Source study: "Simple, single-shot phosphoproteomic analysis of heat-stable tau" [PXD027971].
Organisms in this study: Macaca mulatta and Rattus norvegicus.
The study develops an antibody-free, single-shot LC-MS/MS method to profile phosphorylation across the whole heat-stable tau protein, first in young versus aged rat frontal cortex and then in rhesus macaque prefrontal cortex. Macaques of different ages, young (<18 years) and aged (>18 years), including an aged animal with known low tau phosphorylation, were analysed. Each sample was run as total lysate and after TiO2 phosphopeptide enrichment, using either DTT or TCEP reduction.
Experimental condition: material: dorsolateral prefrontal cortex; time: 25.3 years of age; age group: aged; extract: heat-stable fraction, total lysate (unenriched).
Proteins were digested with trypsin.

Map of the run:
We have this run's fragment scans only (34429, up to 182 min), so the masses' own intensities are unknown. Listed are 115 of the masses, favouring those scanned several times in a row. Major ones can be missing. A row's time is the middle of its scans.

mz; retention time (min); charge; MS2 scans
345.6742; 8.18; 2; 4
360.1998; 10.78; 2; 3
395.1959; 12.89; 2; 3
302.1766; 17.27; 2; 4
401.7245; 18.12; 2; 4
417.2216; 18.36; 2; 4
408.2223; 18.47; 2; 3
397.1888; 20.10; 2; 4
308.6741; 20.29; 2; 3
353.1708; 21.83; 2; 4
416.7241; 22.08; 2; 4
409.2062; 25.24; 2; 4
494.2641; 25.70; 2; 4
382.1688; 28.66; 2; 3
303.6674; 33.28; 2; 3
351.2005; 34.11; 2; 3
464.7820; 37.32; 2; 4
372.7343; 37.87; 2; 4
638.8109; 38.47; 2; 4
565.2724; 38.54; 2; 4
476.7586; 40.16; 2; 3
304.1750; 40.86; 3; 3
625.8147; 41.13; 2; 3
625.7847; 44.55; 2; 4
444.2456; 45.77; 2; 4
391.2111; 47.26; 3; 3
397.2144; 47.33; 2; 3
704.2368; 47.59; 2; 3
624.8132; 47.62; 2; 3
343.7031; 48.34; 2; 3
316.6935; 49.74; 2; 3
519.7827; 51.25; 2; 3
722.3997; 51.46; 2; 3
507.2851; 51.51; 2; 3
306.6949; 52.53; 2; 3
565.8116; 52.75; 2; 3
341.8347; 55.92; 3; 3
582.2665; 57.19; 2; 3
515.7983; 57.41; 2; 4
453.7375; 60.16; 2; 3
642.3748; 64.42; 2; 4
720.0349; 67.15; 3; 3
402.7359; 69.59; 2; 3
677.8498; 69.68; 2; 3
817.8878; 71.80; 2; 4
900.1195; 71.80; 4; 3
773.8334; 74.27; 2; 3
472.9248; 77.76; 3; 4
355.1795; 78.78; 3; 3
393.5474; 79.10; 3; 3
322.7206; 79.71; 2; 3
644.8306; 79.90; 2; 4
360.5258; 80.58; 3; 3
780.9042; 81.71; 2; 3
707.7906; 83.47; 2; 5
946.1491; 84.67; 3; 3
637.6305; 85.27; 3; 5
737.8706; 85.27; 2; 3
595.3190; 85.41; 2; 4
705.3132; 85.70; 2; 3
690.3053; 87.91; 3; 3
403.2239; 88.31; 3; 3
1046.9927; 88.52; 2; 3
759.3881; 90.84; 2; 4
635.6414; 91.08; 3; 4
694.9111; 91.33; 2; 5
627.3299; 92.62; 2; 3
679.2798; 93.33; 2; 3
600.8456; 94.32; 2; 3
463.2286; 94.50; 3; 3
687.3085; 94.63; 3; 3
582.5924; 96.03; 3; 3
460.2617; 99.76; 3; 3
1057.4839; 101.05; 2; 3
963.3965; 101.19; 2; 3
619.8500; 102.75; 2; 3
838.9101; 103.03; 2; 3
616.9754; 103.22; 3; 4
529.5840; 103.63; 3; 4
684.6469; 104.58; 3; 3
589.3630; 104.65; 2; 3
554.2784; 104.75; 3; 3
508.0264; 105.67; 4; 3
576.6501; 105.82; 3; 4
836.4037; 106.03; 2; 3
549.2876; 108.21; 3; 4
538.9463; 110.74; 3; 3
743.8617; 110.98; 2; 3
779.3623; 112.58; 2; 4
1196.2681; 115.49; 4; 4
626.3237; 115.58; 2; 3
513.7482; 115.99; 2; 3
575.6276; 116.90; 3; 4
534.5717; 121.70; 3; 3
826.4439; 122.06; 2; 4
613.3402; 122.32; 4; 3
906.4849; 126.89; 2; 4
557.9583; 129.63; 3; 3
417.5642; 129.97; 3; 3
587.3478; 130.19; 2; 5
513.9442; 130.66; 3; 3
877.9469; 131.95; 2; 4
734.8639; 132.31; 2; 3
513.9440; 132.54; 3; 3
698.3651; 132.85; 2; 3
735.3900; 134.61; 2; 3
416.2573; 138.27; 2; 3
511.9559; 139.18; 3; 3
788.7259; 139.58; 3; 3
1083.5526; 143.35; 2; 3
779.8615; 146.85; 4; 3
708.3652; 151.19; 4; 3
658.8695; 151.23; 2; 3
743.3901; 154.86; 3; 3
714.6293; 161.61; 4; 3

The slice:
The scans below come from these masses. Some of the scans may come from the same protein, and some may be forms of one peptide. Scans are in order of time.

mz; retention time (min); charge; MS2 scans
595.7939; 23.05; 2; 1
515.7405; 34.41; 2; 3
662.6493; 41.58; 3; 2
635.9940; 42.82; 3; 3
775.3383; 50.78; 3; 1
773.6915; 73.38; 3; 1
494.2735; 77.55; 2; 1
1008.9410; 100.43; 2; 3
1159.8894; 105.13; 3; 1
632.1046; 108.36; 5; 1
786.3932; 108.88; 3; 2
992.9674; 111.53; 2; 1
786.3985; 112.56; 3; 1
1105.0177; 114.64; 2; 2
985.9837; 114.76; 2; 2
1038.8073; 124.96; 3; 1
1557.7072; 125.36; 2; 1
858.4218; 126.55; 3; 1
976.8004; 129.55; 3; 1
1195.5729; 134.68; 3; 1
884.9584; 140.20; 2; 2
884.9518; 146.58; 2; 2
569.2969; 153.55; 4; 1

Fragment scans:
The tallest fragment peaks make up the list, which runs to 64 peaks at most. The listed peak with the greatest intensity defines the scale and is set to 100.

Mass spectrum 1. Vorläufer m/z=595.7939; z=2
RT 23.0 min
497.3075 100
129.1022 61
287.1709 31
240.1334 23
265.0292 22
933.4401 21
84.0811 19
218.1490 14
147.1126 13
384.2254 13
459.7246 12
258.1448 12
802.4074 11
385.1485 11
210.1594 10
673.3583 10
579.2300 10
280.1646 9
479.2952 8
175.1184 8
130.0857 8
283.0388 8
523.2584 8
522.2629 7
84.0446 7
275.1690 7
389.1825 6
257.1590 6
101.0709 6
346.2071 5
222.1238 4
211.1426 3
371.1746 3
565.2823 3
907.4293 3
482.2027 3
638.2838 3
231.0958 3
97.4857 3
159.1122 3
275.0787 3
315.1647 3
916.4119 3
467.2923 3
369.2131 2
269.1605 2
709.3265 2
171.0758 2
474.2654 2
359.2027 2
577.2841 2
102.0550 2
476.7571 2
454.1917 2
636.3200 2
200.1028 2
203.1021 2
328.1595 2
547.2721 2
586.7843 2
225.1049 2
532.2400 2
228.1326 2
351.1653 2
Peak identities: 147.1126 y1 +K | 275.1690 y2 +Q | 346.2071 y3 +A | 474.2654 y4 +Q | 673.3583 y6 +AQ | 802.4074 y7 +E | 933.4401 y8 +M | 258.1448 b2 +EK | 389.1825 b3 +M | 916.4119 b8 | 129.1022 y1-H2O | 130.0857 y1-NH3 | 257.1590 y2-H2O | 522.2629 y9-H2O++ | 240.1334 b2-H2O | 371.1746 b3-H2O | 102.0550 a1 | 586.7843 parent-H2O++ | 328.1595 internal-AQQ | 84.0446 imm. E-H2O | 84.0811 imm. K-NH3 | 101.0709 imm. Q
Best hit: EKMEAQQAQK, 99%
From: A kinase-anchoring proteins AKAP-5 and AKAP-12 calmodulin (CaM)-binding domain-containing protein (EGK_15252, G7MQ44)

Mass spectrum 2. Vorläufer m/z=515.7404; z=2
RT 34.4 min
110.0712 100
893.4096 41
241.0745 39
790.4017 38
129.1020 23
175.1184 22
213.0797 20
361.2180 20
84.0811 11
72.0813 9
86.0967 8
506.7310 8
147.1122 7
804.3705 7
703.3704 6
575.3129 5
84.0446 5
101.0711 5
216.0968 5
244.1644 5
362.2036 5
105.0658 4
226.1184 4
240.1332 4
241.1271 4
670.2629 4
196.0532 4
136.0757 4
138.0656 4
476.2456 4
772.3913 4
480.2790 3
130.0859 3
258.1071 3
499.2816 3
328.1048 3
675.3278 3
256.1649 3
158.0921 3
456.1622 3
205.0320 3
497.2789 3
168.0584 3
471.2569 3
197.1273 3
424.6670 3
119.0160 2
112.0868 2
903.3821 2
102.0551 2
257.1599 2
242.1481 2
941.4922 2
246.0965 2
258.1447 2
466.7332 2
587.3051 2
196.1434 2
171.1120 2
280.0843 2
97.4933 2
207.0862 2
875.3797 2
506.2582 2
Peak identities: 175.1184 y1 +R | 361.2180 y3 +SV | 476.2456 y4 +D | 575.3129 y5 +V | 703.3704 y6 +Q | 790.4017 y7 +S | 893.4096 y8 +C | 241.0745 b2 +HC | 328.1048 b3 +S | 456.1622 b4 +Q | 670.2629 b6 +VD | 158.0921 y1-NH3 | 257.1599 y2-NH3 | 772.3913 y7-H2O | 213.0797 a2 | 506.7310 parent-H2O++ | 216.0968 internal-SQ | 72.0813 imm. V | 84.0446 imm. Q-NH3 | 101.0711 imm. Q | 110.0712 imm. H | 112.0868 imm. R-NH3
Best hit: HCSQVDSVR, 99%
From: Src substrate cortactin (CTTN, A0A1D5RDP4)

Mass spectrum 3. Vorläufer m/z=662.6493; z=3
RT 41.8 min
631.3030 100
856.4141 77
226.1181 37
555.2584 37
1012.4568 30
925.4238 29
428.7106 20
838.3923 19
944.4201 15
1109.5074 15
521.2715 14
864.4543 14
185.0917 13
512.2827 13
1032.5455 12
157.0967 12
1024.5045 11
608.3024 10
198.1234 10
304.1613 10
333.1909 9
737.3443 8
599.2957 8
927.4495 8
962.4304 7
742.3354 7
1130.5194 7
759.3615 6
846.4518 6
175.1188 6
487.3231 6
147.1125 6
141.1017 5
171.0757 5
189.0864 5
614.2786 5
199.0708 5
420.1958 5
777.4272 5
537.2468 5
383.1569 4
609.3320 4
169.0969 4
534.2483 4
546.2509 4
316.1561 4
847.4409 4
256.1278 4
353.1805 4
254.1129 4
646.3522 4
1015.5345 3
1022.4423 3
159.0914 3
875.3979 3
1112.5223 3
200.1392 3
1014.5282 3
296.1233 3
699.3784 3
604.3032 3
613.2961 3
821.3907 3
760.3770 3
Peak identities: 175.1188 y1 +R | 304.1613 y2 +E | 534.2483 y4 +TE | 631.3030 y5 +P | 316.1561 y5++ | 759.3615 y6 +Q | 856.4141 y7 +P | 428.7106 y7++ | 927.4495 y8 +A | 1024.5045 y9 +P | 200.1392 b2 +AK | 875.3979 b8 | 962.4304 b9 +S | 1130.5194 b11 +PA | 613.2961 y5-H2O | 614.2786 y5-NH3 | 742.3354 y6-NH3 | 420.1958 y7-NH3++ | 512.2827 b5-H3PO4 | 609.3320 b6-H3PO4 | 777.4272 b8-H3PO4 | 864.4543 b9-H3PO4 | 944.4201 b9-H2O | 1032.5455 b11-H3PO4 | 141.1017 internal-PA-CO | 157.0967 internal-SP-CO | 169.0969 internal-PA | 185.0917 internal-SP | 198.1234 internal-PQ-CO | 226.1181 internal-PQ | 256.1278 internal-PAS | 353.1805 internal-PPAS
Best hit: AKTQT[+79.9663]PPASPAPQPTEER, 90%; else AKT[+79.9663]QTPPASPAPQPTEER, 10%
The peaks do not settle the modification site.
From: Src substrate cortactin (CTTN, A0A1D5RDP4)
Likely interfering peptide: ESPSSTESSTWK, 2+, precursor 663.30. Ions: 147.1125 y1 | 333.1909 y2 | 521.2715 y4 | 608.3024 y5 | 737.3443 y6 | 838.3923 y7 | 925.4238 y8 | 1012.4568 y9 | 1109.5074 y10

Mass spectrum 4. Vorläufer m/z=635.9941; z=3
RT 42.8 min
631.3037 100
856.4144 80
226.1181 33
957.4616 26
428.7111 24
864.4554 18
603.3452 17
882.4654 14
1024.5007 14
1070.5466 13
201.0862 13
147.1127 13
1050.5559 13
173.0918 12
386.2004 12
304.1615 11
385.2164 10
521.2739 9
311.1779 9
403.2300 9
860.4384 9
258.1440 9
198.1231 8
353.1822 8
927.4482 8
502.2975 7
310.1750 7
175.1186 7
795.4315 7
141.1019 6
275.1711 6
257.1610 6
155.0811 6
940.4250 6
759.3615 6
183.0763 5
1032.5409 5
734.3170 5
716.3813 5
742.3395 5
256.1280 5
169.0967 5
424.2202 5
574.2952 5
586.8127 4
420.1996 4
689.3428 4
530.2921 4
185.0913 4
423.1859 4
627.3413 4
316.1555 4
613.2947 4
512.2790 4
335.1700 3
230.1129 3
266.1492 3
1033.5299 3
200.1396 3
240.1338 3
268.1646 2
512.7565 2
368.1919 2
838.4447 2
Relative to scan 3, this peptide measures about 79.97 Da lighter. Shared peaks include scan 3's y2, y5, y5++, y6, y7, y7++, y8 and y9. Shifted by that mass: scan 3's b8 to 795.4315, b9 to 882.4654, b11 to 1050.5559.
Peak identities: 175.1186 y1 +R | 304.1615 y2 +E | 631.3037 y5 +PTE | 316.1555 y5++ | 759.3615 y6 +Q | 856.4144 y7 +P | 428.7111 y7++ | 927.4482 y8 +A | 1024.5007 y9 +P | 512.7565 y9++ | 200.1396 b2 +AK | 530.2921 b5 +TQT | 627.3413 b6 +P | 795.4315 b8 +PA | 882.4654 b9 +S | 1050.5559 b11 +PA | 613.2947 y5-H2O | 742.3395 y6-NH3 | 420.1996 y7-NH3++ | 512.2790 b5-H2O | 864.4554 b9-H2O | 1032.5409 b11-H2O | 1033.5299 b11-NH3 | 502.2975 a5 | 141.1019 internal-PA-CO | 169.0967 internal-PA | 185.0913 internal-SP | 198.1231 internal-PQ-CO | 226.1181 internal-PQ | 230.1129 internal-TQ | 256.1280 internal-PAS | 266.1492 internal-PPA | 353.1822 internal-PPAS | 424.2202 internal-QTPP | 521.2739 internal-PPASPA
Best hit: AKTQTPPASPAPQPTEER, 99%
From: Src substrate cortactin (CTTN, A0A1D5RDP4)

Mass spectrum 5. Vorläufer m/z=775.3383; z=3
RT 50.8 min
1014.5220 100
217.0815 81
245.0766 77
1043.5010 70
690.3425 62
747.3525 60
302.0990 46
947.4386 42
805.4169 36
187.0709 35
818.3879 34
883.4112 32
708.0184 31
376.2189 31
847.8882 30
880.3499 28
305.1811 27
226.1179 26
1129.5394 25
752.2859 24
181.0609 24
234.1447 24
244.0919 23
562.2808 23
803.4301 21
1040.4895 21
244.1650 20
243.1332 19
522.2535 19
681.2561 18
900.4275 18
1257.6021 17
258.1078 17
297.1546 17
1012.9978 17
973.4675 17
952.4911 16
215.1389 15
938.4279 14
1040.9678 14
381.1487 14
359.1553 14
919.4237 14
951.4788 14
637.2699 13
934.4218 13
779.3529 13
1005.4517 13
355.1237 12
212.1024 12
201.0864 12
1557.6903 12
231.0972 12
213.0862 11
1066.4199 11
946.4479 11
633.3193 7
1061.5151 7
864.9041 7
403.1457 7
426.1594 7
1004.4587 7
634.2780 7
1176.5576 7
Peak identities: 234.1447 y2 +SK | 305.1811 y3 +A | 376.2189 y4 +A | 562.2808 y6 +GE | 633.3193 y7 +A | 690.3425 y8 +G | 803.4301 y9 +L | 1014.5220 y11 +PN | 1129.5394 y12 +D | 1257.6021 y13 +Q | 847.8882 y18++ | 883.4112 y19++ +A | 947.4386 y21++ +GA | 245.0766 b2 +DE | 302.0990 b3 +G | 938.4279 y21-H2O++ | 752.2859 b16-H2O++ | 217.0815 a2 | 187.0709 internal-EG | 201.0864 internal-EA | 212.1024 internal-PN | 213.0862 internal-DP | 244.0919 internal-QD | 381.1487 internal-DHQ
Best hit: DEGEGAAGAGDHQDPNLGAGEAASK, 99%
From: A kinase-anchoring proteins AKAP-5 and AKAP-12 calmodulin (CaM)-binding domain-containing protein (EGK_15252, G7MQ44)
Likely interfering peptide: AGETPSEEKKGEGDAATEQAAPQAPASSEEK, 4+, precursor 775.86. Ions: 258.1078 b3 | 359.1553 b4 | 747.3525 y7 | 818.3879 y8 | 946.4479 y9 | 1043.5010 y10

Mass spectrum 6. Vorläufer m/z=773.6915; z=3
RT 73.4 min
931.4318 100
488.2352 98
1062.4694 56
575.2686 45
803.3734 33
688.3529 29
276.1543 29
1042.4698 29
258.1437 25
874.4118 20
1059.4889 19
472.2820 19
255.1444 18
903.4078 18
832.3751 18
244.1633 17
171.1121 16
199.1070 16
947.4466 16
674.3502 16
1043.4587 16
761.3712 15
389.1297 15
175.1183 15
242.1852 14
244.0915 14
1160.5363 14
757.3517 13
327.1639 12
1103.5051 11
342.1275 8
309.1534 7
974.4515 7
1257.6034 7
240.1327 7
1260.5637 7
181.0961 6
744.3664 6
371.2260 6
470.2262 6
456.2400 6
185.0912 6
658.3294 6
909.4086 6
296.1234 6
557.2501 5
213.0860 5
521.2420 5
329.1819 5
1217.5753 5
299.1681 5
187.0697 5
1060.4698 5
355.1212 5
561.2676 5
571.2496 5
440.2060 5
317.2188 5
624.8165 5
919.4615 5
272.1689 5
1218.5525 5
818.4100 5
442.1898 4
Peak identities: 276.1543 y2 +EK | 488.2352 y4 +PD | 575.2686 y5 +S | 688.3529 y6 +L | 803.3734 y7 +D | 874.4118 y8 +A | 931.4318 y9 +G | 1059.4889 y10 +Q | 1160.5363 y11 +T | 1257.6034 y12 +P | 1103.5051 y21++ | 242.1852 b2 +LK | 371.2260 b3 +E | 472.2820 b4 +T | 674.3502 b6 +CV | 761.3712 b7 +S | 818.4100 b8 +G | 947.4466 b9 +E | 1062.4694 b10 +D | 1260.5637 b12 +PT | 258.1437 y2-H2O | 470.2262 y4-H2O | 557.2501 y5-H2O | 1042.4698 y10-NH3 | 521.2420 y10-H2O++ | 744.3664 b7-NH3 | 171.1121 internal-PT-CO | 181.0961 internal-PT-H2O | 185.0912 internal-SP | 187.0697 internal-GE | 199.1070 internal-PT | 213.0860 internal-DP | 244.0915 internal-GAD | 309.1534 internal-PTQ-H2O | 327.1639 internal-PTQ | 342.1275 internal-EDP | 389.1297 internal-SGED | 442.1898 internal-DPTQ
Best hit: LKETCVSGEDPTQGADLSPDEK, 99%
From: A kinase-anchoring proteins AKAP-5 and AKAP-12 calmodulin (CaM)-binding domain-containing protein (EGK_15252, G7MQ44)

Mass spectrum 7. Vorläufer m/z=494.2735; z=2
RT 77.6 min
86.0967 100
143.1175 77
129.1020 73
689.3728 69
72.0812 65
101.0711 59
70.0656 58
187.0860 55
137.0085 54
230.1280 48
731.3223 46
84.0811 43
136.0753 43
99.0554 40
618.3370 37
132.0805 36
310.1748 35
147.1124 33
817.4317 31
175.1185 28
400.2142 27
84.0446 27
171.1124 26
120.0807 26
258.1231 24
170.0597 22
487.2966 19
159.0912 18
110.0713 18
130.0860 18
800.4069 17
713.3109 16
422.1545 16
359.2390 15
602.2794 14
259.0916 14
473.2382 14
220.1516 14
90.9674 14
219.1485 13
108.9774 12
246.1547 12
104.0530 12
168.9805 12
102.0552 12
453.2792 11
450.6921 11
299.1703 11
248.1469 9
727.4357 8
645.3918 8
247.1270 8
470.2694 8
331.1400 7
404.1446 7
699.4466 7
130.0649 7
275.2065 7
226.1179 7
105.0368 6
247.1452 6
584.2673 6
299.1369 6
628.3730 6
Peak identities: 175.1185 y1 +R | 246.1547 y2 +A | 359.2390 y3 +L | 487.2966 y4 +Q | 618.3370 y5 +M | 689.3728 y6 +A | 817.4317 y7 +Q | 171.1124 b2 +GL | 299.1703 b3 +Q | 470.2694 y4-NH3 | 800.4069 y7-NH3 | 143.1175 a2 | 331.1400 internal-QAM | 84.0446 imm. Q-NH3 | 86.0967 imm. L/I | 101.0711 imm. Q | 104.0530 imm. M
Best hit: GLQAMQLAR, 99%
From: Rhodanese domain-containing protein (EGK_01519, G7ME83)

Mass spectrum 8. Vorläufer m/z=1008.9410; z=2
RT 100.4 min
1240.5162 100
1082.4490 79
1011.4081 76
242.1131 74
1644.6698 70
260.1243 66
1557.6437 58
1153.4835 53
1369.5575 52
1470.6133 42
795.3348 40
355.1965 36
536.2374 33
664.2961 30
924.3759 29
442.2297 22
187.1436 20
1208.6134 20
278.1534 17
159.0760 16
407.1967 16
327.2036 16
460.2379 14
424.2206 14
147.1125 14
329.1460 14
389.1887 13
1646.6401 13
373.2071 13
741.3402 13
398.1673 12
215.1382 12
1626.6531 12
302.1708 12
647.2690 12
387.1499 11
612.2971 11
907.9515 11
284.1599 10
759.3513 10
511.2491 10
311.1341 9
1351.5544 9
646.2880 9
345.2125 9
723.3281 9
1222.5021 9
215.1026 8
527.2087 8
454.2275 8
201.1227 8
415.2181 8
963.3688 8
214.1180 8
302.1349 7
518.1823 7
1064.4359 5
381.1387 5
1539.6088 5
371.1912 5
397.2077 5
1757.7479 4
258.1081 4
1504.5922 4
Peak identities: 147.1125 y1 +K | 278.1534 y2 +M | 407.1967 y3 +E | 536.2374 y4 +E | 664.2961 y5 +Q | 795.3348 y6 +M | 924.3759 y7 +E | 1011.4081 y8 +S | 1082.4490 y9 +A | 1153.4835 y10 +A | 1240.5162 y11 +S | 1369.5575 y12 +E | 1470.6133 y13 +T | 1557.6437 y14 +S | 1644.6698 y15 +S | 1757.7479 y16 +L | 159.0760 b2 +SA | 260.1243 b3 +T | 373.2071 b4 +L | 460.2379 b5 +S | 389.1887 y3-H2O | 646.2880 y5-H2O | 647.2690 y5-NH3 | 1064.4359 y9-H2O | 1222.5021 y11-H2O | 1351.5544 y12-H2O | 1626.6531 y15-H2O | 242.1131 b3-H2O | 355.1965 b4-H2O | 442.2297 b5-H2O | 759.3513 b8-H2O | 345.2125 a4 | 187.1436 internal-TL-CO | 201.1227 internal-LS | 215.1382 internal-TL | 258.1081 internal-QE | 284.1599 internal-TLS-H2O | 302.1708 internal-TLS | 387.1499 internal-QEE
Best hit: SATLSSTESAASEMQEEMK, 99%
From: A kinase-anchoring proteins AKAP-5 and AKAP-12 calmodulin (CaM)-binding domain-containing protein (EGK_15252, G7MQ44)

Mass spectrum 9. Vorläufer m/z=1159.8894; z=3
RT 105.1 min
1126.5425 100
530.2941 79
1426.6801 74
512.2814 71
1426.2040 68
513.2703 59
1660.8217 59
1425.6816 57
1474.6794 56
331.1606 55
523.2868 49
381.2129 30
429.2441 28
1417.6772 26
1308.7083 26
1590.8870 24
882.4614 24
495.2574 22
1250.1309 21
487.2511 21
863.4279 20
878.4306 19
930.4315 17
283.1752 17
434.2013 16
Peak identities: 381.2129 y3 +SFK | 523.2868 y5 +AA | 930.4315 y8 +YED | 1126.5425 y10 +PV | 1474.6794 y27++ | 429.2441 b4 | 530.2941 b5 +T | 882.4614 b9 | 1425.6816 y27-H3PO4++ | 283.1752 b3-H2O | 512.2814 b5-H2O | 513.2703 b5-NH3 | 331.1606 internal-TQT
Best hit: AKTQTPPASPAPQPTEERLPSS[+79.9663]PVYEDAASFK, 45%; else AKTQTPPASPAPQPTEERLPS[+79.9663]SPVYEDAASFK, 10%
The peaks do not settle the modification site.
From: Src substrate cortactin (CTTN, A0A1D5RDP4), if the peptide is right

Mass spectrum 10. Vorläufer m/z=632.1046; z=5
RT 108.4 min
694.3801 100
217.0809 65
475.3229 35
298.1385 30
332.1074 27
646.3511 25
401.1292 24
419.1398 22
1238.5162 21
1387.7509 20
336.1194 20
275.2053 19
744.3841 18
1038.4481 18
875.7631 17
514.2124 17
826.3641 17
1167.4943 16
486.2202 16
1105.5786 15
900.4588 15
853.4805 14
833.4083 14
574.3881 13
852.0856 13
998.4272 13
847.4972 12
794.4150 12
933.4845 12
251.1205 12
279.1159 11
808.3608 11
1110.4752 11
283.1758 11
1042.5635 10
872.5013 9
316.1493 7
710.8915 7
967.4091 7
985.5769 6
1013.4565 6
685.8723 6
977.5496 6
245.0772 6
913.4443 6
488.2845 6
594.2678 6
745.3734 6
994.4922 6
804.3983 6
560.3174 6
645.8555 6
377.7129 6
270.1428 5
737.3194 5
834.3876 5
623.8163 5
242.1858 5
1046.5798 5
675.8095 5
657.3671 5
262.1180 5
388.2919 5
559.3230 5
Peak identities: 275.2053 y2 +KK | 388.2919 y3 +I | 475.3229 y4 +S | 574.3881 y5 +V | 847.4972 y7 +SW | 283.1758 y7+++ | 1105.5786 y9 +EE | 645.8555 y11++ +GK | 1387.7509 y12 +P | 694.3801 y12++ | 794.4150 y14++ +AE | 900.4588 y16++ +PD | 994.4922 y18++ +ST | 852.0856 y24+++ | 875.7631 y25+++ +A | 913.4443 y26+++ +I | 217.0809 b2 +SE | 332.1074 b3 +D | 419.1398 b4 +S | 685.8723 y12-NH3++ | 401.1292 b4-H2O | 514.2124 b5-H2O | 1238.5162 b13-H2O | 242.1858 internal-IK | 245.0772 internal-ED | 298.1385 internal-AEP | 316.1493 internal-DSI
Best hit: SEDSIAGSGVEHSTPDAEPGKEESWVSIKK, 99%
From: A kinase-anchoring proteins AKAP-5 and AKAP-12 calmodulin (CaM)-binding domain-containing protein (EGK_15252, G7MQ44)

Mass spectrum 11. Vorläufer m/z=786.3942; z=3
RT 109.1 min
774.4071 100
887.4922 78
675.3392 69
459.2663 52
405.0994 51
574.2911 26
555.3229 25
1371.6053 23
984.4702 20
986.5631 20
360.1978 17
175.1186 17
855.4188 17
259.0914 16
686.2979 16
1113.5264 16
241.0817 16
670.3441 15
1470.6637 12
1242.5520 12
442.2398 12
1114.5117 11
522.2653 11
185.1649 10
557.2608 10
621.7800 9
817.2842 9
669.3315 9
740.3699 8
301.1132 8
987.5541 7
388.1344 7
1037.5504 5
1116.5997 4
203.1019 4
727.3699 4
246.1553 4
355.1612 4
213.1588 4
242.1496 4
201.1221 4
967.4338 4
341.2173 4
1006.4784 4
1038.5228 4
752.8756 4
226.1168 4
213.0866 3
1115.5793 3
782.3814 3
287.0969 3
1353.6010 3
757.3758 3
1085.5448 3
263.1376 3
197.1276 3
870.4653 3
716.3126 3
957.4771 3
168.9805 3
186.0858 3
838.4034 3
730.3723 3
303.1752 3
Peak identities: 175.1186 y1 +R | 303.1752 y2 +Q | 360.1978 y3 +G | 459.2663 y4 +V | 574.2911 y5 +D | 675.3392 y6 +T | 774.4071 y7 +V | 887.4922 y8 +I | 986.5631 y9 +V | 442.2398 b5 | 555.3229 b6 +L | 670.3441 b7 +N[+0.9840] | 727.3699 b8 +G | 855.4188 b9 +Q | 984.4702 b10 +E | 557.2608 b11++ +E | 1242.5520 b12 +E | 621.7800 b12++ | 1371.6053 b13 +E | 686.2979 b13++ | 1470.6637 b14 +V | 757.3758 y7-NH3 | 870.4653 y8-NH3 | 838.4034 b9-NH3 | 967.4338 b10-NH3 | 1353.6010 b13-H2O | 185.1649 internal-VI-CO | 186.0858 internal-GQ | 201.1221 internal-VT | 213.1588 internal-VI | 241.0817 internal-EE-H2O | 242.1496 internal-GAL | 259.0914 internal-EE | 301.1132 internal-N[+0.9840]GQ | 388.1344 internal-EEE
Best hit: KGQGALN[+0.9840]GQEEEEVIVTDVGQR, 99%
From: A kinase-anchoring proteins AKAP-5 and AKAP-12 calmodulin (CaM)-binding domain-containing protein (EGK_15252, G7MQ44)

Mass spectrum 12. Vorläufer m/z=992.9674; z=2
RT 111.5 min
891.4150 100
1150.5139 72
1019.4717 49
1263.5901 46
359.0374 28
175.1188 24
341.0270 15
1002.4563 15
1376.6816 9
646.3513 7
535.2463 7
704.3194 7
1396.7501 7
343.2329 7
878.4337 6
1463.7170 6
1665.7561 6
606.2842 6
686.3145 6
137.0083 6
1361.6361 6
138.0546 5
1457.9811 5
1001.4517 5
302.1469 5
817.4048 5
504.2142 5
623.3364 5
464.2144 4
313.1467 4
Peak identities: 175.1188 y1 +R | 535.2463 y5 | 606.2842 y6 +A | 891.4150 y9 +PTS | 1019.4717 y10 +Q | 1150.5139 y11 +M | 1263.5901 y12 +L | 1376.6816 y13 +L | 1463.7170 y14 +S | 1002.4563 y10-NH3 | 302.1469 b3-H2O | 704.3194 b7-H2O | 817.4048 b8-H2O | 1361.6361 b13-H2O
Best hit: ATFSDSLLMQPTSAGSTDR, 99%
From: Microtubule-associated protein (MAP2, F6Y370)

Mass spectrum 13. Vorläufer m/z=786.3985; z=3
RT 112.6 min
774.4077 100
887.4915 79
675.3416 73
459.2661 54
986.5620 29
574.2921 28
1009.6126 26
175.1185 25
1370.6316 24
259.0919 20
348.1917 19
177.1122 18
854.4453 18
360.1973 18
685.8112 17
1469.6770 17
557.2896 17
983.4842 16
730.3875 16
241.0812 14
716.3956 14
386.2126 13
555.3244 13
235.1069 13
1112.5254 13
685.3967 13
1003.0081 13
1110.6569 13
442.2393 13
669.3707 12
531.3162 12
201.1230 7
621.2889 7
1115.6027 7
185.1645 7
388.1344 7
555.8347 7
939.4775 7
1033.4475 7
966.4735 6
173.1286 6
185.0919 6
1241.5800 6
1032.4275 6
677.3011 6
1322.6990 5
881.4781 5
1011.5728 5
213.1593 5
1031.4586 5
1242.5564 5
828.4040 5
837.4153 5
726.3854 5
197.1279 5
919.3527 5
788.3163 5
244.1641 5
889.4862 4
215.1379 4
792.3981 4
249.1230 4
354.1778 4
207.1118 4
Peak identities: 175.1185 y1 +R | 360.1973 y3 +GQ | 459.2661 y4 +V | 574.2921 y5 +D | 675.3416 y6 +T | 774.4077 y7 +V | 887.4915 y8 +I | 986.5620 y9 +V | 1115.6027 y10 +E | 442.2393 b5 | 555.3244 b6 +L | 669.3707 b7 +N | 726.3854 b8 +G | 854.4453 b9 +Q | 983.4842 b10 +E | 1112.5254 b11 +E | 1241.5800 b12 +E | 621.2889 b12++ | 685.8112 b13++ +E | 1469.6770 b14 +V | 354.1778 b4-NH3 | 837.4153 b9-NH3 | 677.3011 b13-NH3++ | 173.1286 internal-VT-CO | 185.1645 internal-VI-CO | 201.1230 internal-VT | 213.1593 internal-VI | 241.0812 internal-EE-H2O | 259.0919 internal-EE | 388.1344 internal-EEE
Best hit: KGQGALNGQEEEEVIVTDVGQR selected as M+1, 99%
From: A kinase-anchoring proteins AKAP-5 and AKAP-12 calmodulin (CaM)-binding domain-containing protein (EGK_15252, G7MQ44)

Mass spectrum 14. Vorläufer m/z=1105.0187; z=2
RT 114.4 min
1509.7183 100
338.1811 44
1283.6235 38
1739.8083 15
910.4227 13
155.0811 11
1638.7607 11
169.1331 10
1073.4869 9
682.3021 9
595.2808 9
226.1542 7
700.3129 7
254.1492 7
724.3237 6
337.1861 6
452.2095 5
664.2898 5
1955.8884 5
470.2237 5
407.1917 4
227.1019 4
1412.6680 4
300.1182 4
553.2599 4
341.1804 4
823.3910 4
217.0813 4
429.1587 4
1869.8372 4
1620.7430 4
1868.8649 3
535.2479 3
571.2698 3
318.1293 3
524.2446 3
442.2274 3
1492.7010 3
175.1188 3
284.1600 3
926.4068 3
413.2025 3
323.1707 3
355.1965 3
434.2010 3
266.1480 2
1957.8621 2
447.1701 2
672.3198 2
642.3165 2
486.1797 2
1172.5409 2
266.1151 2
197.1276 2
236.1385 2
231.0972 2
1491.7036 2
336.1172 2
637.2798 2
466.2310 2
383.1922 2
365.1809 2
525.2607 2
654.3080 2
Peak identities: 175.1188 y1 +R | 338.1811 y2 +Y | 524.2446 y4 +AD | 595.2808 y5 +A | 724.3237 y6 +E | 823.3910 y7 +V | 910.4227 y8 +S | 1073.4869 y9 +Y | 1283.6235 y11 +PL | 642.3165 y11++ | 1412.6680 y12 +E | 1509.7183 y13 +P | 1638.7607 y14 +E | 1739.8083 y15 +T | 1868.8649 y16 +E | 1955.8884 y17 +S | 155.0811 b2 +GP | 254.1492 b3 +V | 341.1804 b4 +S | 470.2237 b5 +E | 571.2698 b6 +T | 700.3129 b7 +E | 926.4068 b9 +PE | 1491.7036 y13-H2O | 1492.7010 y13-NH3 | 1620.7430 y14-H2O | 236.1385 b3-H2O | 323.1707 b4-H2O | 452.2095 b5-H2O | 553.2599 b6-H2O | 682.3021 b7-H2O | 226.1542 a3 | 442.2274 a5 | 672.3198 a7 | 169.1331 internal-PV-CO | 197.1276 internal-PV | 217.0813 internal-SE | 227.1019 internal-EP | 231.0972 internal-ET | 266.1480 internal-PVS-H2O | 284.1600 internal-PVS | 300.1182 internal-SET-H2O | 318.1293 internal-SET | 413.2025 internal-PVSE | 447.1701 internal-SETE
Best hit: GPVSETEPEPLYSVEAADYR, 99%
From: Src substrate cortactin (CTTN, A0A1D5RDP4)

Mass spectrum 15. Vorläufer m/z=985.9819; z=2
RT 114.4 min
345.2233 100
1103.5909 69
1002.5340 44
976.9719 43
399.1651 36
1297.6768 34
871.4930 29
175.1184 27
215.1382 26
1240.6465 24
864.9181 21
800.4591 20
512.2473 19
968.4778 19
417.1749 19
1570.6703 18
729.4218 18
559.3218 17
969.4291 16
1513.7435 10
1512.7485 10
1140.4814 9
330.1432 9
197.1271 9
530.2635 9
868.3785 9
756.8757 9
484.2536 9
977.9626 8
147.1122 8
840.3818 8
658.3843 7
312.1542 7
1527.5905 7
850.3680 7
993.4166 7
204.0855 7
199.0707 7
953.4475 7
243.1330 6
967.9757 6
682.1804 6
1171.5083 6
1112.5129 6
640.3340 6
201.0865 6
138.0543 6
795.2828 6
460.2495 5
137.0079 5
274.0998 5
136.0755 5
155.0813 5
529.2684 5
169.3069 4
Peak identities: 175.1184 y1 +R | 345.2233 y3 +GI | 460.2495 y4 +D | 559.3218 y5 +V | 658.3843 y6 +V | 729.4218 y7 +A | 800.4591 y8 +A | 871.4930 y9 +A | 1002.5340 y10 +M | 1103.5909 y11 +T | 1240.6465 y12 +H | 1297.6768 y13 +G | 1512.7485 y15 +SQ | 756.8757 y15++ | 864.9181 y17++ +SE | 243.1330 b2 +EL | 868.3785 b8 | 969.4291 b9 +T | 1171.5083 b11 +MA | 640.3340 y13-H2O++ | 312.1542 b3-H2O | 850.3680 b8-H2O | 215.1382 a2 | 840.3818 a8 | 976.9719 parent-H2O++ | 1513.7435 y15 13C
Best hit: ELSESQGHTMAAAVVDGIR, 99%
From: A kinase-anchoring proteins AKAP-5 and AKAP-12 calmodulin (CaM)-binding domain-containing protein (EGK_15252, G7MQ44)

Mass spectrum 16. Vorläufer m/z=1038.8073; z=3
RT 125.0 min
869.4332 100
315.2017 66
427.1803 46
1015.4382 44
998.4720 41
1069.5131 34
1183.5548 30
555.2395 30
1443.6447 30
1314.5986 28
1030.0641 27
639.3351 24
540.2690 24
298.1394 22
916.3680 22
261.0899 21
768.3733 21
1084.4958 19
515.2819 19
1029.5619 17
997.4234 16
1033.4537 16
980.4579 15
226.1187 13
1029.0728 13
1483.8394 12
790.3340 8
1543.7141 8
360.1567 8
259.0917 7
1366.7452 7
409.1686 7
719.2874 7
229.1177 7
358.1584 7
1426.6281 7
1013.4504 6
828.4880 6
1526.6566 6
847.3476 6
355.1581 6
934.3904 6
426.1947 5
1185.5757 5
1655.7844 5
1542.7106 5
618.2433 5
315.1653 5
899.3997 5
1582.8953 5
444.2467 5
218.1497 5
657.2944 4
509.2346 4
Peak identities: 218.1497 y2 +AK | 315.2017 y3 +P | 444.2467 y4 +E | 515.2819 y5 +A | 869.4332 y8 +PQE | 998.4720 y9 +E | 1069.5131 y10 +A | 1183.5548 y11 +N | 1314.5986 y12 +M | 1443.6447 y13 +E | 1542.7106 y14 +V | 1655.7844 y15 +L | 261.0899 b2 +ME | 360.1567 b3 +V | 618.2433 b5 +EE | 719.2874 b6 +T | 790.3340 b7 +A | 847.3476 b8 +G | 934.3904 b9 +S | 1033.4537 b10 +V | 980.4579 y9-H2O | 1426.6281 y13-NH3 | 916.3680 b9-H2O | 1015.4382 b10-H2O | 226.1187 internal-PQ | 229.1177 internal-EV | 259.0917 internal-EE | 298.1394 internal-PAE | 315.1653 internal-AGSV | 355.1581 internal-EPQ | 358.1584 internal-EVE | 426.1947 internal-AEPQ | 427.1803 internal-PAEE | 540.2690 internal-PAEEL | 555.2395 internal-PQEAE | 639.3351 internal-PAEELV | 1543.7141 y14 13C
Best hit: MEVEETAGSVPAEELVEMNAEPQEAEPAK, 99%
From: A kinase-anchoring proteins AKAP-5 and AKAP-12 calmodulin (CaM)-binding domain-containing protein (EGK_15252, G7MQ44)

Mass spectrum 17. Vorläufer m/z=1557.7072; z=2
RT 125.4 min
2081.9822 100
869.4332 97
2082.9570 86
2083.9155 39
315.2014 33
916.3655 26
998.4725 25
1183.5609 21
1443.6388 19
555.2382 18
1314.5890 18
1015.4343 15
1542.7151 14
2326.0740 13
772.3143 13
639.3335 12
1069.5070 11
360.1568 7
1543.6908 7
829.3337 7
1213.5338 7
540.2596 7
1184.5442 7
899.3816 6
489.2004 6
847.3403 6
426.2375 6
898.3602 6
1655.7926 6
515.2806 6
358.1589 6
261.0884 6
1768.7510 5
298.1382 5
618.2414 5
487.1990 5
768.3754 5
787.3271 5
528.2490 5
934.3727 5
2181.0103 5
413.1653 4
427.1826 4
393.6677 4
The same neutral mass as scan 16, in a different charge state and at about the same time. Recurring here: scan 16's y8, y9, y10, y11, y12, y13, y14 and y15.
Peak identities: 315.2014 y3 +PAK | 515.2806 y5 +AE | 869.4332 y8 +PQE | 998.4725 y9 +E | 1069.5070 y10 +A | 1183.5609 y11 +N | 1314.5890 y12 +M | 1443.6388 y13 +E | 1542.7151 y14 +V | 1655.7926 y15 +L | 2081.9822 y19 | 2181.0103 y20 +V | 261.0884 b2 +ME | 360.1568 b3 +V | 489.2004 b4 +E | 618.2414 b5 +E | 847.3403 b8 +TAG | 934.3727 b9 +S | 426.2375 y4-H2O | 772.3143 b7-H2O | 829.3337 b8-H2O | 916.3655 b9-H2O | 1015.4343 b10-H2O | 298.1382 internal-PAE | 358.1589 internal-EVE | 427.1826 internal-PAEE | 487.1990 internal-EVEE | 555.2382 internal-PQEAE | 639.3335 internal-PAEELV
Best hit: MEVEETAGSVPAEELVEMNAEPQEAEPAK, 99%
From: A kinase-anchoring proteins AKAP-5 and AKAP-12 calmodulin (CaM)-binding domain-containing protein (EGK_15252, G7MQ44)

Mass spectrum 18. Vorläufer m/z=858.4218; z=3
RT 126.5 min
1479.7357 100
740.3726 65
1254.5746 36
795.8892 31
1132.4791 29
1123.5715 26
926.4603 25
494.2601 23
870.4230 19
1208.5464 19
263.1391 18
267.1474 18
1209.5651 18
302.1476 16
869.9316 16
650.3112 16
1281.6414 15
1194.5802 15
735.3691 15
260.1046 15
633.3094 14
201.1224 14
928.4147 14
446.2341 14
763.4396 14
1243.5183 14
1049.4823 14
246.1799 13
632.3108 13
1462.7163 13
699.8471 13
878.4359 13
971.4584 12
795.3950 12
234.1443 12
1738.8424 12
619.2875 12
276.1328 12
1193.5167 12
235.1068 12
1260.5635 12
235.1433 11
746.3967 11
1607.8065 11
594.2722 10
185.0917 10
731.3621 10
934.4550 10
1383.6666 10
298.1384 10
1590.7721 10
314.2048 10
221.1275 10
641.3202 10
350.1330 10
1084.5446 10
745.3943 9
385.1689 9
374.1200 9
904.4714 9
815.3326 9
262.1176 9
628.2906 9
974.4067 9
Against scan 12, the neutral mass is about 588.32 Da heavier. Shifted by that mass: that scan's y1 to 763.4396 (y6 here), y5 to 1123.5715 (y10 here), y9 to 1479.7357 (y14 here), y10 to 1607.8065 (y15 here), y11 to 1738.8424 (y16 here).
Peak identities: 234.1443 y2 +SK | 494.2601 y4 +PY | 763.4396 y6 +RL | 1123.5715 y10 | 1281.6414 y12 +SA | 641.3202 y12++ | 1479.7357 y14 +PT | 740.3726 y14++ | 1607.8065 y15 +Q | 1738.8424 y16 +M | 869.9316 y16++ | 926.4603 y17++ +L | 632.3108 y12-H2O++ | 1462.7163 y14-NH3 | 731.3621 y14-H2O++ | 1590.7721 y15-NH3 | 795.3950 y15-H2O++ | 795.8892 y15-NH3++ | 302.1476 b3-H2O | 201.1224 internal-SL | 235.1068 internal-FS | 260.1046 internal-MQ | 314.2048 internal-SLL | 350.1330 internal-FSD
Best hit: ATFSDSLLMQPTSAGSTDRLPYSK, 90%
From: Microtubule-associated protein (MAP2, F6Y370)

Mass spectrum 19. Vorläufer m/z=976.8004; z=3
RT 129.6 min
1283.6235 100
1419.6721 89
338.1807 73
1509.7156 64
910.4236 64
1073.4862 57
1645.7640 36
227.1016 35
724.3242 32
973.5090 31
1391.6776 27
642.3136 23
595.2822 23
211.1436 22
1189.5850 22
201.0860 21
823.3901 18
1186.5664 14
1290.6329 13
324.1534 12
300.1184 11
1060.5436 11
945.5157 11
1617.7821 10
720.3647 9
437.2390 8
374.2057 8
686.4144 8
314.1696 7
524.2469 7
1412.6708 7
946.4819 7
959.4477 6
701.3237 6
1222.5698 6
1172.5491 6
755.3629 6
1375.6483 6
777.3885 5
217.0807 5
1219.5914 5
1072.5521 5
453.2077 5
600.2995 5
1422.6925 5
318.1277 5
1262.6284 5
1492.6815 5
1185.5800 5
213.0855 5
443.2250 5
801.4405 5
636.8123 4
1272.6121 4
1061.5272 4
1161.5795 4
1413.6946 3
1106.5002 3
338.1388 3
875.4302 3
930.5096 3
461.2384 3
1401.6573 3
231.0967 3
Compared with scan 14, this peptide measures about 719.36 Da heavier. Shared peaks include that scan's y6, y7, y8, y9, y11, y11++, y12 and y13. Moved by the same mass: scan 14's b3 to 973.5090 (b9 here), b4 to 1060.5436 (b10 here), b5 to 1189.5850 (b11 here), b6 to 1290.6329 (b12 here), b7 to 1419.6721 (b13 here).
Peak identities: 338.1807 y2 +YR | 453.2077 y3 +D | 524.2469 y4 +A | 595.2822 y5 +A | 724.3242 y6 +E | 823.3901 y7 +V | 910.4236 y8 +S | 1073.4862 y9 +Y | 1186.5664 y10 +L | 1283.6235 y11 +P | 642.3136 y11++ | 1412.6708 y12 +E | 1509.7156 y13 +P | 755.3629 y13++ | 201.0860 b2 +AE | 314.1696 b3 +L | 720.3647 b6 +SYR | 777.3885 b7 +G | 973.5090 b9 +PV | 1060.5436 b10 +S | 1189.5850 b11 +E | 1290.6329 b12 +T | 1419.6721 b13 +E | 1645.7640 b15 +PE | 1492.6815 y13-NH3 | 1172.5491 b11-NH3 | 1272.6121 b12-H2O | 636.8123 b12-H2O++ | 1401.6573 b13-H2O | 945.5157 a9 | 1161.5795 a11 | 1262.6284 a12 | 1391.6776 a13 | 211.1436 internal-PL | 213.0855 internal-ET-H2O | 217.0807 internal-SE | 227.1016 internal-EP | 231.0967 internal-ET | 300.1184 internal-SET-H2O | 318.1277 internal-SET | 324.1534 internal-PEP | 374.2057 internal-PLY | 437.2390 internal-PEPL | 461.2384 internal-PLYS | 600.2995 internal-PEPLY
Best hit: AELSYRGPVSETEPEPLYSVEAADYR, 99%
From: Src substrate cortactin (CTTN, A0A1D5RDP4)

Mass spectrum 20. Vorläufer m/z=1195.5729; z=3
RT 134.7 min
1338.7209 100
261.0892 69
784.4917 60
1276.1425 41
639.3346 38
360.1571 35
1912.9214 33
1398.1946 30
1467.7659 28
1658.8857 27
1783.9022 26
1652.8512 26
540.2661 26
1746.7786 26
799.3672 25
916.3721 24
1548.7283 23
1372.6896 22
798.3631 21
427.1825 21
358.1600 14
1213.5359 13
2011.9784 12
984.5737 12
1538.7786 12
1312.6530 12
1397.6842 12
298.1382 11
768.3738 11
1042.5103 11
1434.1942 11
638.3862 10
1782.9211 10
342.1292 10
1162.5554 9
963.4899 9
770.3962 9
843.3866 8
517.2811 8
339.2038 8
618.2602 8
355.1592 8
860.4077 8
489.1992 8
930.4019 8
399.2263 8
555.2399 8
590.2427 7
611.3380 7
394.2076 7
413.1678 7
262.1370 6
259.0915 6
Peak identities: 784.4917 y7 | 984.5737 y9 +AE | 1338.7209 y12 +PQE | 1467.7659 y13 +E | 1538.7786 y14 +A | 1652.8512 y15 +N | 1783.9022 y16 +M | 1912.9214 y17 +E | 2011.9784 y18 +V | 1276.1425 y23++ | 1397.6842 y26++ +GSV | 261.0892 b2 +ME | 360.1571 b3 +V | 489.1992 b4 +E | 1548.7283 b29++ | 916.3721 b9-H2O | 259.0915 internal-EE | 298.1382 internal-PAE | 355.1592 internal-EPQ | 358.1600 internal-EVE | 427.1825 internal-PAEE | 540.2661 internal-PAEEL | 555.2399 internal-PQEAE | 638.3862 internal-PAKELV | 639.3346 internal-PAEELV | 1398.1946 y26++ 13C
Best hit: MEVEETAGSVPAEELVEMNAEPQEAEPAKELVK selected as M+1, 90%
From: A kinase-anchoring proteins AKAP-5 and AKAP-12 calmodulin (CaM)-binding domain-containing protein (EGK_15252, G7MQ44)

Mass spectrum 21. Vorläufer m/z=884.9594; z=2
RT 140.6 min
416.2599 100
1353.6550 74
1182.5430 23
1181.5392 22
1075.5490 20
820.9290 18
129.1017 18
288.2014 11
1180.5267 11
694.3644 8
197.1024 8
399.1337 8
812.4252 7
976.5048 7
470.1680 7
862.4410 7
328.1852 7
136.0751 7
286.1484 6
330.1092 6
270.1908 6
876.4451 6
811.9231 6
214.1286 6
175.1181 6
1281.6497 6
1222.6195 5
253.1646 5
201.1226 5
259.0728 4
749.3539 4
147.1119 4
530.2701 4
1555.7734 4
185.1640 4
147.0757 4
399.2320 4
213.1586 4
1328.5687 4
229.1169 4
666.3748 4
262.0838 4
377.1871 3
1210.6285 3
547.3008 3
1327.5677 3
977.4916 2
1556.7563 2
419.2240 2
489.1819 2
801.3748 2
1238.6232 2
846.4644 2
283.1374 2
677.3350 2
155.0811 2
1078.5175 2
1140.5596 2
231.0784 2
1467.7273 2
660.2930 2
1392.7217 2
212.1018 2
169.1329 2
Peak identities: 147.0757 y1 +Q | 416.2599 y3 +LR | 1075.5490 y9 | 1222.6195 y10 +F | 1392.7217 y12 +GL | 1555.7734 y13 +Y | 214.1286 b2 +GR | 377.1871 b3 +Y | 547.3008 b5 +GL | 694.3644 b6 +F | 976.5048 b9 +PAN | 1238.6232 b11 +YV | 1353.6550 b12 +D | 677.3350 b12++ | 811.9231 b14++ +LR | 286.1484 y2-NH3 | 399.2320 y3-NH3 | 197.1024 b2-NH3 | 530.2701 b5-NH3 | 1210.6285 a11 | 876.4451 parent-NH3++ | 201.1226 internal-DL-CO | 229.1169 internal-DL | 270.1908 internal-LR | 283.1374 internal-PAN | 328.1852 internal-VDL | 660.2930 internal-PANYVD | 136.0751 imm. Y | 812.4252 b14++ 13C
Best hit: GRYGLFPANYVDLRQ, 99%
From: Src substrate cortactin (CTTN, A0A1D5RDP4)

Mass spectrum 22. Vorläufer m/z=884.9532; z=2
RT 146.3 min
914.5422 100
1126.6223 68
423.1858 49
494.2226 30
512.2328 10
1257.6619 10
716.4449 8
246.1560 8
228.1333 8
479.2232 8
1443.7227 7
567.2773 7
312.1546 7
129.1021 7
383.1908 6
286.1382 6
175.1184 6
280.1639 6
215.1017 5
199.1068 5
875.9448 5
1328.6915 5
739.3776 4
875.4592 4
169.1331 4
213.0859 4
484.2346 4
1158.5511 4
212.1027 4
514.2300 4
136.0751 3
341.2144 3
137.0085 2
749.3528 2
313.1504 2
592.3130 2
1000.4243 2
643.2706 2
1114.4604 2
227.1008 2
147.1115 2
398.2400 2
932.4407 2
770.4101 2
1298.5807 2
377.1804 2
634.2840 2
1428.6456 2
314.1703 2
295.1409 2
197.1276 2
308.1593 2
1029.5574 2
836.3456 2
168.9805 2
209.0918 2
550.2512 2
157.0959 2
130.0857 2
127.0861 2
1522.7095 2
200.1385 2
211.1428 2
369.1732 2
Peak identities: 175.1184 y1 +R | 246.1560 y2 +A | 716.4449 y6 | 914.5422 y8 +PT | 1029.5574 y9 +D | 1126.6223 y10 +P | 1257.6619 y11 +M | 1328.6915 y12 +A | 1443.7227 y13 +D | 227.1008 b2 +EP | 512.2328 b5 +VDA | 643.2706 b6 +M | 209.0918 b2-H2O | 308.1593 b3-H2O | 423.1858 b4-H2O | 494.2226 b5-H2O | 199.1068 a2 | 484.2346 a5 | 875.9448 parent-H2O++ | 169.1331 internal-PV-CO | 197.1276 internal-PV | 213.0859 internal-PD | 215.1017 internal-VD | 286.1382 internal-VDA | 312.1546 internal-PVD | 383.1908 internal-PVDA | 514.2300 internal-PVDAM
Best hit: EPVDAMPDPTPFLLAR, 99%
From: Coiled-coil domain containing 92 (CCDC92, A0A5F7ZQS1)

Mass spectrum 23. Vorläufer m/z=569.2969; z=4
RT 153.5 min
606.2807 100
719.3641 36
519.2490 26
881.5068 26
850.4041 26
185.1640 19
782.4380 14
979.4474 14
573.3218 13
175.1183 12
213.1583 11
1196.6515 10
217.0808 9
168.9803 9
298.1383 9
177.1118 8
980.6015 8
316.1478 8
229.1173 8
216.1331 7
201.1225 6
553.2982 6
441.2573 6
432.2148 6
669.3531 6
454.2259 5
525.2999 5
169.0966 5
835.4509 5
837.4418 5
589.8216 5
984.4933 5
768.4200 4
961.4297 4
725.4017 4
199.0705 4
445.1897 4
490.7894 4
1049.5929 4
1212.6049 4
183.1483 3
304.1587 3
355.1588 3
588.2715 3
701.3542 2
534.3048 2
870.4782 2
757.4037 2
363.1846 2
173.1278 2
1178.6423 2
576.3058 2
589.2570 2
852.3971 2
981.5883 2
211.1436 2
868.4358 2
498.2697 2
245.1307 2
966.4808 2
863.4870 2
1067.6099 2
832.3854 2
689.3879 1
Peak identities: 175.1183 y1 +R | 304.1587 y2 +E | 432.2148 y3 +Q | 519.2490 y4 +S | 606.2807 y5 +S | 719.3641 y6 +L | 850.4041 y7 +M | 979.4474 y8 +E | 213.1583 b2 +VL | 782.4380 b8 | 881.5068 b9 +V | 441.2573 b9++ | 490.7894 b10++ +V | 1067.6099 b11 +S | 534.3048 b11++ | 1196.6515 b12 +E | 588.2715 y5-H2O | 589.2570 y5-NH3 | 701.3542 y6-H2O | 832.3854 y7-H2O | 961.4297 y8-H2O | 863.4870 b9-H2O | 1049.5929 b11-H2O | 525.2999 b11-H2O++ | 1178.6423 b12-H2O | 589.8216 b12-H2O++ | 185.1640 a2 | 169.0966 internal-PA | 173.1278 internal-LS-CO | 199.0705 internal-SE-H2O | 201.1225 internal-LS | 216.1331 internal-SK | 217.0808 internal-SE | 229.1173 internal-EV | 245.1307 internal-ML | 298.1383 internal-PAE | 316.1478 internal-VSE | 355.1588 internal-PAEG | 445.1897 internal-SEVE | 454.2259 internal-PAEGV | 553.2982 internal-PAEGVV
Best hit: VLSKPAEGVVSEVEMLSSQER, 99%
From: A kinase-anchoring proteins AKAP-5 and AKAP-12 calmodulin (CaM)-binding domain-containing protein (EGK_15252, G7MQ44)

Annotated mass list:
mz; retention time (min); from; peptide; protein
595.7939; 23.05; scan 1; EKMEAQQAQK; A kinase-anchoring proteins AKAP-5 and AKAP-12 calmodulin (CaM)-binding domain-containing protein (G7MQ44)
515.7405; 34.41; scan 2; HCSQVDSVR; CTTN
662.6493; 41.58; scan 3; AKTQT[+79.9663]PPASPAPQPTEER (site uncertain); CTTN
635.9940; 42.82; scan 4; AKTQTPPASPAPQPTEER; CTTN
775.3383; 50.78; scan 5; DEGEGAAGAGDHQDPNLGAGEAASK; A kinase-anchoring proteins AKAP-5 and AKAP-12 calmodulin (CaM)-binding domain-containing protein (G7MQ44)
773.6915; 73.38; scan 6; LKETCVSGEDPTQGADLSPDEK; A kinase-anchoring proteins AKAP-5 and AKAP-12 calmodulin (CaM)-binding domain-containing protein (G7MQ44)
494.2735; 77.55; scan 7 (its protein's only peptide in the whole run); GLQAMQLAR; Rhodanese domain-containing protein (G7ME83) (rests on one peptide)
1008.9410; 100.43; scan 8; SATLSSTESAASEMQEEMK; A kinase-anchoring proteins AKAP-5 and AKAP-12 calmodulin (CaM)-binding domain-containing protein (G7MQ44)
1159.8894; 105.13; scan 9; AKTQTPPASPAPQPTEERLPSS[+79.9663]PVYEDAASFK (only a guess); CTTN, if the peptide is right
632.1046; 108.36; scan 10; SEDSIAGSGVEHSTPDAEPGKEESWVSIKK; A kinase-anchoring proteins AKAP-5 and AKAP-12 calmodulin (CaM)-binding domain-containing protein (G7MQ44)
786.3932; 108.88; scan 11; KGQGALN[+0.9840]GQEEEEVIVTDVGQR; A kinase-anchoring proteins AKAP-5 and AKAP-12 calmodulin (CaM)-binding domain-containing protein (G7MQ44)
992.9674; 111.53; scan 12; ATFSDSLLMQPTSAGSTDR; MAP2
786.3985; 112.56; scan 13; KGQGALNGQEEEEVIVTDVGQR selected as M+1; A kinase-anchoring proteins AKAP-5 and AKAP-12 calmodulin (CaM)-binding domain-containing protein (G7MQ44)
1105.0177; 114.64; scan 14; GPVSETEPEPLYSVEAADYR; CTTN
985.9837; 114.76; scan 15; ELSESQGHTMAAAVVDGIR; A kinase-anchoring proteins AKAP-5 and AKAP-12 calmodulin (CaM)-binding domain-containing protein (G7MQ44)
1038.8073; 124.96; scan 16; MEVEETAGSVPAEELVEMNAEPQEAEPAK; A kinase-anchoring proteins AKAP-5 and AKAP-12 calmodulin (CaM)-binding domain-containing protein (G7MQ44)
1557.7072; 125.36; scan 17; MEVEETAGSVPAEELVEMNAEPQEAEPAK; A kinase-anchoring proteins AKAP-5 and AKAP-12 calmodulin (CaM)-binding domain-containing protein (G7MQ44)
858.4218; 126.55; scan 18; ATFSDSLLMQPTSAGSTDRLPYSK; MAP2
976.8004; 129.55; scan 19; AELSYRGPVSETEPEPLYSVEAADYR; CTTN
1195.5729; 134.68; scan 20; MEVEETAGSVPAEELVEMNAEPQEAEPAKELVK selected as M+1; A kinase-anchoring proteins AKAP-5 and AKAP-12 calmodulin (CaM)-binding domain-containing protein (G7MQ44)
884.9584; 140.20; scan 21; GRYGLFPANYVDLRQ; CTTN
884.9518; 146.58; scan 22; EPVDAMPDPTPFLLAR; CCDC92
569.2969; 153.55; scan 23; VLSKPAEGVVSEVEMLSSQER; A kinase-anchoring proteins AKAP-5 and AKAP-12 calmodulin (CaM)-binding domain-containing protein (G7MQ44)

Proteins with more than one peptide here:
- Scans 1, 5, 6, 8, 10, 11, 13, 15, 16, 17, 20 and 23: 10 peptides of A kinase-anchoring proteins AKAP-5 and AKAP-12 calmodulin (CaM)-binding domain-containing protein (EGK_15252, G7MQ44). These scans cover residues 35-56, 150-174, 379-454, 586-604, 726-755, 804-813 and 829-847 of its 1729 residues.
- Scans 2, 3, 4, 14, 19 and 21: 5 peptides of Src substrate cortactin (CTTN, A0A1D5RDP4). These scans cover residues 111-119, 413-430, 445-470 and 552-566 of its 566 residues. Scan 9 may belong here too.
- Scans 12 and 18: 2 peptides of Microtubule-associated protein (MAP2, F6Y370). These scans cover residues 202-225 of its 559 residues.